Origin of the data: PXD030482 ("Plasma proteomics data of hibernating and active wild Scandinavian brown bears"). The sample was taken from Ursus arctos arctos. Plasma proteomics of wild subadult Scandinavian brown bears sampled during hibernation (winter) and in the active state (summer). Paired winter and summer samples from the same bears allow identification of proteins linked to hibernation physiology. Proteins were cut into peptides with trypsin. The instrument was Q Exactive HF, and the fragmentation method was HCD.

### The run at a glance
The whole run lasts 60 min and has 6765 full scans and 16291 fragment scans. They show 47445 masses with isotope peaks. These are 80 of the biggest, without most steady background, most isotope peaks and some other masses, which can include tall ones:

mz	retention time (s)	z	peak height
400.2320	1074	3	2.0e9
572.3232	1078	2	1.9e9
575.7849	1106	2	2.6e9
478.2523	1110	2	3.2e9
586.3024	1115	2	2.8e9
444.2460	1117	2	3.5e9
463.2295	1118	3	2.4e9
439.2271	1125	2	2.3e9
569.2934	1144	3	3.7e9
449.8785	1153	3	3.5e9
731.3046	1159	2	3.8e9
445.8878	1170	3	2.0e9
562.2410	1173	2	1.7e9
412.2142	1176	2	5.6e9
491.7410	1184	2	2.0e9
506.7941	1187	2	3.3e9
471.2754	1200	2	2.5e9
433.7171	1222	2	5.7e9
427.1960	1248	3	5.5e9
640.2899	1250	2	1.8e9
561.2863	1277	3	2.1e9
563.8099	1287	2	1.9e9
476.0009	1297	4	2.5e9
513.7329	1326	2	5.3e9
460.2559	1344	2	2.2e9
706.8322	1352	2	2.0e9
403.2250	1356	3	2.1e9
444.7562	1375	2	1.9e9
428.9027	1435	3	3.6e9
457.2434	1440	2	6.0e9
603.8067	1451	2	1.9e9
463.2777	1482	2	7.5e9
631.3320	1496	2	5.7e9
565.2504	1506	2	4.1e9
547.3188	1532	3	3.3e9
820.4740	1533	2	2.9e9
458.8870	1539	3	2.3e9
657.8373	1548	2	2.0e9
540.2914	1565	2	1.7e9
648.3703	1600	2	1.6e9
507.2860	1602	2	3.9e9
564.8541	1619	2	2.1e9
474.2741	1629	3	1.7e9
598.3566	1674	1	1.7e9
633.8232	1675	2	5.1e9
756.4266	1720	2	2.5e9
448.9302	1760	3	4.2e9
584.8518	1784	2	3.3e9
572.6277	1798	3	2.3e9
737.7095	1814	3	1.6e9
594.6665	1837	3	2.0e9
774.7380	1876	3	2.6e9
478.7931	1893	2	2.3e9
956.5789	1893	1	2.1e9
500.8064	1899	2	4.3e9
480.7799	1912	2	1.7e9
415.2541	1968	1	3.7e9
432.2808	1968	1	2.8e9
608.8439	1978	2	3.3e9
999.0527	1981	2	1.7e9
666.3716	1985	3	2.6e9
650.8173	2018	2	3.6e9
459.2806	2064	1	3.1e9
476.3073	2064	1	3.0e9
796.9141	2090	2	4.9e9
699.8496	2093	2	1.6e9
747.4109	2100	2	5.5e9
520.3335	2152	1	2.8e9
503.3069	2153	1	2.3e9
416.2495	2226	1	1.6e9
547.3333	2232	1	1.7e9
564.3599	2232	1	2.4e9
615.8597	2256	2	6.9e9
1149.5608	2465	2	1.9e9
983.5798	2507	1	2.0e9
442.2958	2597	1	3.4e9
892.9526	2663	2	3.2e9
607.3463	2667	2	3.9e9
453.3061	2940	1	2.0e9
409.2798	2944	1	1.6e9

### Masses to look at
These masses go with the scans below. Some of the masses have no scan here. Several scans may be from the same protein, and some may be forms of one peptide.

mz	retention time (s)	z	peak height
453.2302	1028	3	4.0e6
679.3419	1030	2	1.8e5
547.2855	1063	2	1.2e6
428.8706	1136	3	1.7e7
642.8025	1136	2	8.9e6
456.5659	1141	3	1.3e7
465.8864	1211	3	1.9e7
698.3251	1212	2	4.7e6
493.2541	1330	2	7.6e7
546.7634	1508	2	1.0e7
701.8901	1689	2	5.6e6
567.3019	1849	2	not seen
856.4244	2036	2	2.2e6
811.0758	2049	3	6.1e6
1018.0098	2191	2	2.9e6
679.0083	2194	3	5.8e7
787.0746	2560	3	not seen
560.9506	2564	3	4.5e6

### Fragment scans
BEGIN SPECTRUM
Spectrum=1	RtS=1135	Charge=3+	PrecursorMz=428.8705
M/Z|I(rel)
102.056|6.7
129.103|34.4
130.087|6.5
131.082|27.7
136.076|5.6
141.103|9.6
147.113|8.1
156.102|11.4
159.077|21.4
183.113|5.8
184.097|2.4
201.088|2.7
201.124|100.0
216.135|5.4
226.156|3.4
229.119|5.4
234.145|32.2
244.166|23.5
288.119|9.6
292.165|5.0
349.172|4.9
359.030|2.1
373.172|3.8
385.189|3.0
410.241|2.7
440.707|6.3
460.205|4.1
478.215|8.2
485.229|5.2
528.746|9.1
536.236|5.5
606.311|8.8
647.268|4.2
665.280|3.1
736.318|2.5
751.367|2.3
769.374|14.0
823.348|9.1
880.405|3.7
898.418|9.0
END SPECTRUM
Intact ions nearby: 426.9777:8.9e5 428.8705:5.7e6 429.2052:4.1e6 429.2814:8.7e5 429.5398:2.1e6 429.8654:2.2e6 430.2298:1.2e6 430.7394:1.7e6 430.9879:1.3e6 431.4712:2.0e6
Proposed peptide: DISAEYKEDSK
P(correct): 0.99
Fragment annotation: y1 (147.113); y2 (234.145); y3 (349.172); y4 (478.215); y5 (606.311); y6 (769.374); y6 2+ (385.189); y7 (898.418); y8 2+ (485.229); y9 2+ (528.746); b2 (229.119); y1-H2O (129.103); y1-NH3 (130.087); y2-H2O (216.135); y4-H2O (460.205); y6-H2O (751.367); y7-H2O (880.405); y7-H2O 2+ (440.707); a2 (201.124); int. SA-CO (131.082); int. SA (159.077); int. AE (201.088); int. SAE (288.119); int. YK (292.165); int. KED (373.172); int. YKED (536.236); imm(E) (102.056); imm(Y) (136.076)

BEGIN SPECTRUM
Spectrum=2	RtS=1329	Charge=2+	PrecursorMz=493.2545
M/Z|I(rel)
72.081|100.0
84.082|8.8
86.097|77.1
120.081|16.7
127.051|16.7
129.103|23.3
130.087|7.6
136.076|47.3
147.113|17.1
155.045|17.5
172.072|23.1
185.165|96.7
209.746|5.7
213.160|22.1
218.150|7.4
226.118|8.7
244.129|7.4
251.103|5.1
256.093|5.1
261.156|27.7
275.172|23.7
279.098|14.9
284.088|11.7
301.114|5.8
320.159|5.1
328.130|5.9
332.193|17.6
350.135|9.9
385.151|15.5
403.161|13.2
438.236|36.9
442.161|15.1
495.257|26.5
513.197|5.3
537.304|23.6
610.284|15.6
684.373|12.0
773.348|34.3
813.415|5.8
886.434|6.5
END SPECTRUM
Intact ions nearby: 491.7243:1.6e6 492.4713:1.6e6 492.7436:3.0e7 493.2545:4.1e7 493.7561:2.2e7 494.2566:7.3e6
Proposed peptide: VLYDYANK
P(correct): 0.99
Fragment annotation: y1 (147.113); y2 (261.156); y3 (332.193); y4 (495.257); y5 (610.284); y6 (773.348); y7 (886.434); b2 (213.160); y1-H2O (129.103); y1-NH3 (130.087); y2-NH3 (244.129); a2 (185.165); int. YD-CO (251.103); int. YD (279.098); int. DYA (350.135); int. YDY (442.161); int. YDYA (513.197); imm(V) (72.081); imm(K-NH3) (84.082); imm(L/I) (86.097); imm(Y) (136.076)

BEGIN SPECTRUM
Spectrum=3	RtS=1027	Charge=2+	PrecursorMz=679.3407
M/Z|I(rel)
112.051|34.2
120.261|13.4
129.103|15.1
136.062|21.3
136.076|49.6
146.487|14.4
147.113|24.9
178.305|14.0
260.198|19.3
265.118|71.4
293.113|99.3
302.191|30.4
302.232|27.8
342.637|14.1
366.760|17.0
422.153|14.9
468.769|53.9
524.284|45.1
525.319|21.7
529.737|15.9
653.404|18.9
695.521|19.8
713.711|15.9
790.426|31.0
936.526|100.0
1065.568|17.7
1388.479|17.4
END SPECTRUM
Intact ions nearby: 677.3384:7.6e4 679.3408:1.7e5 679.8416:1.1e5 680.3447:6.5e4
Proposed peptide: YEEPGEKHQIK
P(correct): 0.99
Fragment annotation: y1 (147.113); y2 (260.198); y4 (525.319); y5 (653.404); y8 (936.526); y8 2+ (468.769); y9 (1065.568); b2 (293.113); b3 (422.153); y1-H2O (129.103); y9-H2O 2+ (524.284); a2 (265.118); imm(Y) (136.076)

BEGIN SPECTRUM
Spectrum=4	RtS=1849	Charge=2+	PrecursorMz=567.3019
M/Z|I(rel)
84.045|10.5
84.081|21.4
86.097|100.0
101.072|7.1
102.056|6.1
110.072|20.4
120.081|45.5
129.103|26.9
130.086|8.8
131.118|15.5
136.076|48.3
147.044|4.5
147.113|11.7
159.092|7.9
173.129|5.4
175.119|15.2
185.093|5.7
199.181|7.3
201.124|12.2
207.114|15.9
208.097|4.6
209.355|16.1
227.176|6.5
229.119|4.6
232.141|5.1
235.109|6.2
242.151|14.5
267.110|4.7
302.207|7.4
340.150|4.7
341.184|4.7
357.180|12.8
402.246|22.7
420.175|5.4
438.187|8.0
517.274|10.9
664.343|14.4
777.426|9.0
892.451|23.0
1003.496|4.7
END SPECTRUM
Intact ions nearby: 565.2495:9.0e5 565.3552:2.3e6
Proposed peptide: LQDIFN[Deamidated]NLR
P(correct): 0.98
Fragment annotation: y1 (175.119); y3 (402.246); y4 (517.274); y5 (664.343); y6 (777.426); y7 (892.451); b2 (242.151); b3 (357.180); y8-NH3 (1003.496); b3-NH3 (340.150); int. DI-CO (201.124); int. DI (229.119); imm(Q-NH3) (84.045); imm(L/I) (86.097); imm(Q) (101.072); imm(F) (120.081)

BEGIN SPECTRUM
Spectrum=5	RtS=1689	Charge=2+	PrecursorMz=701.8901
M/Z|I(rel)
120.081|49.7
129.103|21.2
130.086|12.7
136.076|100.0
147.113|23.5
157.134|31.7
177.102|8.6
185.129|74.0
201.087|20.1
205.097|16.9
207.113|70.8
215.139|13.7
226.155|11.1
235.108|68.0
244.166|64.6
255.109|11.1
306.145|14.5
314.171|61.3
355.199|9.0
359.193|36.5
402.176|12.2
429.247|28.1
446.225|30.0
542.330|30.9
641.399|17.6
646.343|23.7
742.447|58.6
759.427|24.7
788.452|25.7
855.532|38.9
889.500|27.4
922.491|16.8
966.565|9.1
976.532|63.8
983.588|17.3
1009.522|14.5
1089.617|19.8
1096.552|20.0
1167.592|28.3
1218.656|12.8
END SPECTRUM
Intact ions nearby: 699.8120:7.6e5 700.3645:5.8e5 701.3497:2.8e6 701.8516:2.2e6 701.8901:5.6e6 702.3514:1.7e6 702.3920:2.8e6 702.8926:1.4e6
Proposed peptide: IAELSTSAQEIIK
P(correct): 0.90
Fragment annotation: y1 (147.113); y7 (788.452); y8 (889.500); y9 (976.532); y10 (1089.617); y11 (1218.656); b2 (185.129); b3 (314.171); y1-H2O (129.103); y1-NH3 (130.086); a2 (157.134)
Probable co-eluting peptide: YAASSYLSLSPDK [z=2] - b2 (235.108); b3 (306.145); y3 (359.193); y4 (446.225); y6 (646.343); y7 (759.427); y8 (922.491); y9 (1009.522); y10 (1096.552); y11 (1167.592)

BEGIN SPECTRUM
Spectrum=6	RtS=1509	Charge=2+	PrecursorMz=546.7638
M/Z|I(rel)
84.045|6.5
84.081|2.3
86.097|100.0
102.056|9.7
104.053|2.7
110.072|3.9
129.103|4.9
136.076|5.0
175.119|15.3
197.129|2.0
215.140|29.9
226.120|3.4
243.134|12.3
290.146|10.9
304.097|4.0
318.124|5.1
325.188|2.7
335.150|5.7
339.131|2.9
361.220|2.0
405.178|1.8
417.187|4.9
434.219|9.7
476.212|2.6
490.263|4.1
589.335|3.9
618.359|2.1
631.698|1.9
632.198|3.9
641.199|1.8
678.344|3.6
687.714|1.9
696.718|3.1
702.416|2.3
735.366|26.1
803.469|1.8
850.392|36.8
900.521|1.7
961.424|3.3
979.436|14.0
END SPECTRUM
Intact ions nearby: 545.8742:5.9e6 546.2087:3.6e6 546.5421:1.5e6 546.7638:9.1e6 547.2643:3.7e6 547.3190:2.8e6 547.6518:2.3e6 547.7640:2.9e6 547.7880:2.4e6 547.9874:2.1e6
Proposed peptide: IEDGMLVC[Carbamidomethyl]R
P(correct): 0.99
Fragment annotation: y1 (175.119); y2 (335.150); y3 (434.219); y5 (678.344); y6 (735.366); y7 (850.392); y8 (979.436); b2 (243.134); y2-NH3 (318.124); y8-H2O (961.424); a2 (215.140); int. DGM (304.097); imm(E-H2O) (84.045); imm(L/I) (86.097); imm(E) (102.056); imm(M) (104.053)
Probable co-eluting peptide: KVPQVSTPTLVEVSR [z=3] - y3 (361.220); y4 (490.263); y5 (589.335); y6 (702.416); y7 (803.469); y8 (900.521)

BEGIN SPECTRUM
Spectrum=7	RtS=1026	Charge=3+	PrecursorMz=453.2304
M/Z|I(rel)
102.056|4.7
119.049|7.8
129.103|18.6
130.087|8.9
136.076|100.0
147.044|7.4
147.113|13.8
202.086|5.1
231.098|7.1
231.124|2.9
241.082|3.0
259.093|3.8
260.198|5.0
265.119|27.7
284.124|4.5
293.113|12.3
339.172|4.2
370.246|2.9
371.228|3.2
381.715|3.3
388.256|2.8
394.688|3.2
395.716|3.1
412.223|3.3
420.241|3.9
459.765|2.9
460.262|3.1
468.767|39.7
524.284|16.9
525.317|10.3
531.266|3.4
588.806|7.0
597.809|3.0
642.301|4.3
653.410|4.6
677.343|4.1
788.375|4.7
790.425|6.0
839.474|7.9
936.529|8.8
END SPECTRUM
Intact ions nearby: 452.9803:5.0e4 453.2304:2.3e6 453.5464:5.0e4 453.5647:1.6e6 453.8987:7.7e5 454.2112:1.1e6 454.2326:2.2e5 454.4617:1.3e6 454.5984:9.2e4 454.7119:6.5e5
The same neutral mass as scan 3, at another charge and at about the same time. Recurring here: scan 3's b2, y1, y2, y4, y5, y8 and y8 2+.
Proposed peptide: YEEPGEKHQIK
P(correct): 0.99
Fragment annotation: y1 (147.113); y2 (260.198); y3 (388.256); y4 (525.317); y5 (653.410); y7 (839.474); y7 2+ (420.241); y8 (936.529); y8 2+ (468.767); y10 2+ (597.809); b2 (293.113); y1-H2O (129.103); y1-NH3 (130.087); y3-H2O (370.246); y3-NH3 (371.228); y8-H2O 2+ (459.765); y9-H2O 2+ (524.284); y10-H2O 2+ (588.806); a2 (265.119); int. EE-CO (231.098); int. EE-H2O (241.082); int. EE (259.093); int. EPG (284.124); int. PGEK (412.223); imm(E) (102.056); imm(Y) (136.076)

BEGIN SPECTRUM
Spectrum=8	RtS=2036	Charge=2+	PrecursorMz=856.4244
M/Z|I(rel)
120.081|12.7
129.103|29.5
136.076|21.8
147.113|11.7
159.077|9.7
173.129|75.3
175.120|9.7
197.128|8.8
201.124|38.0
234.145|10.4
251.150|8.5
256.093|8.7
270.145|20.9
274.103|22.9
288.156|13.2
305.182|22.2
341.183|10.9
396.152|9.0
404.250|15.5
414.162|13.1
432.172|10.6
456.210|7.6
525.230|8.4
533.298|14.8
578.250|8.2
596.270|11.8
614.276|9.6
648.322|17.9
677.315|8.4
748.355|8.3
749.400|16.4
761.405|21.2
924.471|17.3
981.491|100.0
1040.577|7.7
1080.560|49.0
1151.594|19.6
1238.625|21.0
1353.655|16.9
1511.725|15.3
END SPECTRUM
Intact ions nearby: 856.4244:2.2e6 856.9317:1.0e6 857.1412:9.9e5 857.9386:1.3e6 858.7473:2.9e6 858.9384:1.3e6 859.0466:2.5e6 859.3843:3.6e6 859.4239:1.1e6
Proposed peptide: SISADSAVGYLN[Deamidated]EVASK
P(correct): 0.99
Fragment annotation: y1 (147.113); y2 (234.145); y3 (305.182); y4 (404.250); y5 (533.298); y6 (648.322); y7 (761.405); y8 (924.471); y9 (981.491); y10 (1080.560); y11 (1151.594); y12 (1238.625); y13 (1353.655); y15 (1511.725); b2 (201.124); b3 (288.156); y1-H2O (129.103); b3-H2O (270.145); b4-H2O (341.183); b5-H2O (456.210); b7-H2O (614.276); a2 (173.129); int. SA (159.077); int. SAD-H2O (256.093); int. SAD (274.103); imm(Y) (136.076)

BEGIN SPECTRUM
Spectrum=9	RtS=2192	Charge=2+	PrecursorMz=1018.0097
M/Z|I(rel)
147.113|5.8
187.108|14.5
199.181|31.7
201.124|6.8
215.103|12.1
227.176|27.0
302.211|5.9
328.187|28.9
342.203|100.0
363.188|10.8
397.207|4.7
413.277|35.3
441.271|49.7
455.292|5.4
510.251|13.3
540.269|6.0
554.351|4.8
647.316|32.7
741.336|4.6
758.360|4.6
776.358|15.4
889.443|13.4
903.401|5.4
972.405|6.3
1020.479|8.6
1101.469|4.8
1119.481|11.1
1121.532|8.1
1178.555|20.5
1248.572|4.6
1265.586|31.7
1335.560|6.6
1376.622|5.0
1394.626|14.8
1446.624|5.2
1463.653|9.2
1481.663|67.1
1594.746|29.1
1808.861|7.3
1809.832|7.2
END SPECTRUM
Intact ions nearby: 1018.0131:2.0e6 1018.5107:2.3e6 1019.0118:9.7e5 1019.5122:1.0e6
Proposed peptide: LIDVISESGTMLEHFSEK
P(correct): 0.99
Fragment annotation: y1 (147.113); y3 (363.188); y5 (647.316); y6 (776.358); y7 (889.443); y8 (1020.479); y9 (1121.532); y10 (1178.555); y11 (1265.586); y12 (1394.626); y13 (1481.663); y13 2+ (741.336); y14 (1594.746); b2 (227.176); b3 (342.203); b4 (441.271); b5 (554.351); y12-H2O (1376.622); y13-H2O (1463.653); a2 (199.181); a4 (413.277); int. DV-CO (187.108); int. IS (201.124); int. DV (215.103); int. IDV (328.187)

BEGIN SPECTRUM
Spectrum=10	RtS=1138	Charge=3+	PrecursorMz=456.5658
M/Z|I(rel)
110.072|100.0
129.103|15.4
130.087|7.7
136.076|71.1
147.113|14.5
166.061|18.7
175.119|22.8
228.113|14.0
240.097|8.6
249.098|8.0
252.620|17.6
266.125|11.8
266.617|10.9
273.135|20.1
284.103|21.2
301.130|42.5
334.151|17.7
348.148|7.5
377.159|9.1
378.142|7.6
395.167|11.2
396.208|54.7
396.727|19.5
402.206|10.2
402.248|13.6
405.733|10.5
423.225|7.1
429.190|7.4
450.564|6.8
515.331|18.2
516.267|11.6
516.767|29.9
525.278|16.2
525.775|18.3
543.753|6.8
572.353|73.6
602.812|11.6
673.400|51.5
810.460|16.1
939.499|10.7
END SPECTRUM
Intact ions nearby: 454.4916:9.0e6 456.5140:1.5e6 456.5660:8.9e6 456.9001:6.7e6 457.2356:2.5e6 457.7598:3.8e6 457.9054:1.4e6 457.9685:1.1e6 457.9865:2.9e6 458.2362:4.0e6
Proposed peptide: YHQEHTGLNLR
P(correct): 0.99
Fragment annotation: y1 (175.119); y3 (402.248); y4 (515.331); y5 (572.353); y6 (673.400); y7 (810.460); y7 2+ (405.733); y8 (939.499); y10 2+ (602.812); b2 (301.130); b3 (429.190); b5 2+ (348.148); y7-H2O 2+ (396.727); y9-H2O 2+ (525.278); y9-NH3 2+ (525.775); a2 (273.135); p-H2O 3+ (450.564); int. HQ (266.125); int. HQE-H2O (377.159); int. HQE (395.167); imm(H) (110.072); imm(Y) (136.076)

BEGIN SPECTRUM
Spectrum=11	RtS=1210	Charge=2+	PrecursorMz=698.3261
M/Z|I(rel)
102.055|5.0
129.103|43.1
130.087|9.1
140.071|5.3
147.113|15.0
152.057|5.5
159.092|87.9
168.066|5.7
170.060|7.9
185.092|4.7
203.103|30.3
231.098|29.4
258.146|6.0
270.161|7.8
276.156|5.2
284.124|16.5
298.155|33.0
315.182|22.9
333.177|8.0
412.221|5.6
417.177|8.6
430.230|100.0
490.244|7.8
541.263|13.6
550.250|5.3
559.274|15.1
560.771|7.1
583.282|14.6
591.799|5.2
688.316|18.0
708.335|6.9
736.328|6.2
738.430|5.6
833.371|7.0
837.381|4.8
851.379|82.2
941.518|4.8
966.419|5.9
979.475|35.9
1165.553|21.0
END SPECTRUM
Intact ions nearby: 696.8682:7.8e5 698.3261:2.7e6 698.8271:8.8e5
Proposed peptide: TEWKYEEPGEK
P(correct): 0.99
Fragment annotation: y1 (147.113); y2 (276.156); y3 (333.177); y4 (430.230); y5 (559.274); y6 (688.316); y7 (851.379); y8 (979.475); y8 2+ (490.244); y9 (1165.553); y9 2+ (583.282); b2 (231.098); b3 (417.177); b5 (708.335); b6 (837.381); b7 (966.419); y1-H2O (129.103); y1-NH3 (130.087); y2-H2O (258.146); y4-H2O (412.221); y5-H2O (541.263); y7-H2O (833.371); a2 (203.103); int. EPG (284.124); int. WK (315.182); int. KYEE (550.250); imm(E) (102.055); imm(W) (159.092)

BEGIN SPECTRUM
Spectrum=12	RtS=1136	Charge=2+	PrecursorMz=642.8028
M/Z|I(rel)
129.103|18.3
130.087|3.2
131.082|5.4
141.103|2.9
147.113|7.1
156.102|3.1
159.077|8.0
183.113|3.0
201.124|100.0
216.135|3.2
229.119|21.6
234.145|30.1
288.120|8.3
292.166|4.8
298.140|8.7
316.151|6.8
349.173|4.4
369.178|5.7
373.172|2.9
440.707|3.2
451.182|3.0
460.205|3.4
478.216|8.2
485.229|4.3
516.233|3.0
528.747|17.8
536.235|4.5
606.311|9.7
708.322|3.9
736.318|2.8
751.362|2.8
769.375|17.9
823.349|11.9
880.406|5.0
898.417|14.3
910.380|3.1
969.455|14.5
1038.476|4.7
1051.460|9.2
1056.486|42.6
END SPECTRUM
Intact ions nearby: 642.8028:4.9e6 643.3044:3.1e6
Same neutral mass as scan 1, in a different charge state and at about the same time. The peaks in common include that scan's y2, y3, y4, y5, y6, y7, y8 2+ and y9 2+.
Proposed peptide: DISAEYKEDSK
P(correct): 0.99
Fragment annotation: y1 (147.113); y2 (234.145); y3 (349.173); y4 (478.216); y5 (606.311); y6 (769.375); y7 (898.417); y8 (969.455); y8 2+ (485.229); y9 (1056.486); y9 2+ (528.747); b2 (229.119); b3 (316.151); b5 (516.233); b9 (1051.460); y1-H2O (129.103); y1-NH3 (130.087); y2-H2O (216.135); y4-H2O (460.205); y6-H2O (751.362); y7-H2O (880.406); y7-H2O 2+ (440.707); y9-H2O (1038.476); b3-H2O (298.140); b4-H2O (369.178); a2 (201.124); int. SA-CO (131.082); int. SA (159.077); int. SAE (288.120); int. YK (292.166); int. KED (373.172); int. SAEY (451.182); int. YKED (536.235)

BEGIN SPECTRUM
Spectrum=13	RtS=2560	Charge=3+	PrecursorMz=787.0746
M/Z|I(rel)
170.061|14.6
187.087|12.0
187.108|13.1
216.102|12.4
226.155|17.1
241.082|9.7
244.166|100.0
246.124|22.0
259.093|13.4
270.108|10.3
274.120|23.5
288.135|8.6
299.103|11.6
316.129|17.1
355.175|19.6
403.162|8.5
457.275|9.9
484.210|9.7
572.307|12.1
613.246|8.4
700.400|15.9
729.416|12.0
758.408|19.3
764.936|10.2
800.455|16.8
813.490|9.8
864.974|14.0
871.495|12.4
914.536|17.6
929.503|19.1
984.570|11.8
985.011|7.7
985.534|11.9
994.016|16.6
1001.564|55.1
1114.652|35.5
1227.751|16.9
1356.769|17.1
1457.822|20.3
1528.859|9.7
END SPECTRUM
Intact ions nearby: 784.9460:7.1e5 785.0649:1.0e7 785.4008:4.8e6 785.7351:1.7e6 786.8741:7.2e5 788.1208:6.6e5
Proposed peptide: VSWEEEAATELLSTLKDNVPK
P(correct): 0.99
Fragment annotation: y2 (244.166); y4 (457.275); y5 (572.307); y6 (700.400); y7 (813.490); y8 (914.536); y9 (1001.564); y10 (1114.652); y11 (1227.751); y12 (1356.769); y13 (1457.822); y13 2+ (729.416); y14 (1528.859); y14 2+ (764.936); y15 2+ (800.455); y16 2+ (864.974); y17 2+ (929.503); y18 2+ (994.016); b2 (187.108); y2-H2O (226.155); y18-H2O 2+ (985.011); b3-H2O (355.175); int. EE-H2O (241.082); int. SW-CO (246.124); int. EE (259.093); int. SW (274.120); int. WE-CO (288.135); int. WE (316.129); int. SWE (403.162)

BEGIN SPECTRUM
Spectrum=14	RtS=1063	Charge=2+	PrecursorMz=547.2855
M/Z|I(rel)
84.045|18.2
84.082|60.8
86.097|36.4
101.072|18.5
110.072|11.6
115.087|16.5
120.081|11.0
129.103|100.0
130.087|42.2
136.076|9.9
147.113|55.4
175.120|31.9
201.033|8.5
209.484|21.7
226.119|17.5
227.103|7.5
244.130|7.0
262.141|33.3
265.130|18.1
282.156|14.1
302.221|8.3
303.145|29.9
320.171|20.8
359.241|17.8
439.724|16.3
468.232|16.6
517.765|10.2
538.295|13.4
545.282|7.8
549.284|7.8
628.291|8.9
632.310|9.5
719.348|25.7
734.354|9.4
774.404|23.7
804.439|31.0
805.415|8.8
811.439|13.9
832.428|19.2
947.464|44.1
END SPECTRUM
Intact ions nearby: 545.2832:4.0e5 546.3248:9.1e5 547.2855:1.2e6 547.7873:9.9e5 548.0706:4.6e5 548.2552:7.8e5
Proposed peptide: YRPQSSLDK
P(correct): 0.99
Fragment annotation: y1 (147.113); y2 (262.141); y5 (549.284); y7 (774.404); b2 (320.171); b4 (545.282); b5 (632.310); b6 (719.348); b7 (832.428); b8 (947.464); y1-H2O (129.103); y1-NH3 (130.087); y2-H2O (244.130); b2-NH3 (303.145); a7 (804.439); int. PQ (226.119); int. PQSSLD (628.291); imm(Q-NH3) (84.045); imm(K-NH3) (84.082); imm(L/I) (86.097); imm(Q) (101.072); imm(Y) (136.076)

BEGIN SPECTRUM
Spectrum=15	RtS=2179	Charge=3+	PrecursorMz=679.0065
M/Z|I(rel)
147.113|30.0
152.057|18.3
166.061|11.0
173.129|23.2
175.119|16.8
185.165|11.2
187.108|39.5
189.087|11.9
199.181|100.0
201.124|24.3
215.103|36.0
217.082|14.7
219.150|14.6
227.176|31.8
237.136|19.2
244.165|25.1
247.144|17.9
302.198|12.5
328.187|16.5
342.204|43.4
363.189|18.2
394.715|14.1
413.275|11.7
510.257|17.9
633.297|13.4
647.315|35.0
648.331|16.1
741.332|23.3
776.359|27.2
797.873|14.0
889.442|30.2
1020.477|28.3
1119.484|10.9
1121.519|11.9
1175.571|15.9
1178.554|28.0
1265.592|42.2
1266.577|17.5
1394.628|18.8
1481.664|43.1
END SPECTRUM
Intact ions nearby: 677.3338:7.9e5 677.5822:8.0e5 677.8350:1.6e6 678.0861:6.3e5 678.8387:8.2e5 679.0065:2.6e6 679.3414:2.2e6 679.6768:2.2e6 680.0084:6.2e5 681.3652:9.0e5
Same neutral mass as scan 9, at another charge and at about the same time. Recurring here: scan 9's y6, y7, y8, y10, y11, y12, y13 and y13 2+.
Proposed peptide: LIDVISESGTMLEHFSEK
P(correct): 0.99
Fragment annotation: y1 (147.113); y3 (363.189); y4 (510.257); y5 (647.315); y6 (776.359); y7 (889.442); y8 (1020.477); y10 (1178.554); y11 (1265.592); y11 2+ (633.297); y12 (1394.628); y13 (1481.664); y13 2+ (741.332); y14 2+ (797.873); b2 (227.176); b3 (342.204); a2 (199.181); int. IS-CO (173.129); int. DV-CO (187.108); int. SE-CO (189.087); int. IS (201.124); int. DV (215.103); int. SE (217.082); int. IDV (328.187)

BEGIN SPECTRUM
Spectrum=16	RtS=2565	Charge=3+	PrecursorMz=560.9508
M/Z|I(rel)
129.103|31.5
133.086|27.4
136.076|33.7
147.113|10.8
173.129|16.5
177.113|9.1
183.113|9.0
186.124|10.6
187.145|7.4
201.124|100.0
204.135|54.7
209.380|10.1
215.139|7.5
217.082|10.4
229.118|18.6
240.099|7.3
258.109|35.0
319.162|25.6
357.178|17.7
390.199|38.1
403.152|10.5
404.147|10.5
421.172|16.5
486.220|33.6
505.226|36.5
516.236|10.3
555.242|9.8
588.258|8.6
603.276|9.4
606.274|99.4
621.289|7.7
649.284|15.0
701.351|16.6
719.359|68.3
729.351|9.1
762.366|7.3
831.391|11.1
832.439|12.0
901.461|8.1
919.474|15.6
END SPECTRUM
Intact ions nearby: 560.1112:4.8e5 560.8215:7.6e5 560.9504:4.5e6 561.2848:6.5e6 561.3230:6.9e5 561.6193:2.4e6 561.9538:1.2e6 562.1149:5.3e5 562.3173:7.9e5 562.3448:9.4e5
Proposed peptide: DIQEYLSILTDADGK
P(correct): 0.99
Fragment annotation: y1 (147.113); y2 (204.135); y3 (319.162); y4 (390.199); y5 (505.226); y6 (606.274); y7 (719.359); y8 (832.439); y9 (919.474); b2 (229.118); b3 (357.178); b4 (486.220); b5 (649.284); b6 (762.366); y1-H2O (129.103); y2-H2O (186.124); y6-H2O (588.258); y7-H2O (701.351); y9-H2O (901.461); b7-H2O (831.391); a2 (201.124); a5 (621.289); int. LT-CO (187.145); int. LT (215.139); int. TD (217.082); int. QE-H2O (240.099); int. QE (258.109); int. QEY (421.172); imm(Y) (136.076)

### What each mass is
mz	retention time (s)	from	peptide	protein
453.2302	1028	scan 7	YEEPGEKHQIK	APOB
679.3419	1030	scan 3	YEEPGEKHQIK	APOB
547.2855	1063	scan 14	YRPQSSLDK	APOB
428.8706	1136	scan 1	DISAEYKEDSK	APOB
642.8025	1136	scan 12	DISAEYKEDSK	APOB
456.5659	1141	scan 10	YHQEHTGLNLR	APOB
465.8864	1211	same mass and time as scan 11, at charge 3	TEWKYEEPGEK	APOB
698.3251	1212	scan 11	TEWKYEEPGEK	APOB
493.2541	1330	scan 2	VLYDYANK	APOB
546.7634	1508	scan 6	IEDGMLVC[Carbamidomethyl]R	APOB
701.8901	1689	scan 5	IAELSTSAQEIIK	APOB
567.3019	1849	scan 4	LQDIFN[Deamidated]NLR	APOB
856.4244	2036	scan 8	SISADSAVGYLN[Deamidated]EVASK	APOB
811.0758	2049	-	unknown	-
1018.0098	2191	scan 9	LIDVISESGTMLEHFSEK	APOB
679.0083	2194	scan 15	LIDVISESGTMLEHFSEK	APOB
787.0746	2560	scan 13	VSWEEEAATELLSTLKDNVPK	APOB
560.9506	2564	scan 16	DIQEYLSILTDADGK	APOB

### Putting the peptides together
- Scans 1, 2, 3, 4, 5, 6, 7, 8, 9, 10, 11, 12, 13, 14, 15 and 16: 13 peptides of Apolipoprotein B-100 (APOB, A0A8M1F8I6, Ursus maritimus). These scans cover residues 3699-3715, 3805-3813, 3822-3832, 3895-3903, 3910-3945, 3949-3967, 4142-4168, 4323-4337 and 4342-4354 of its 4441 residues.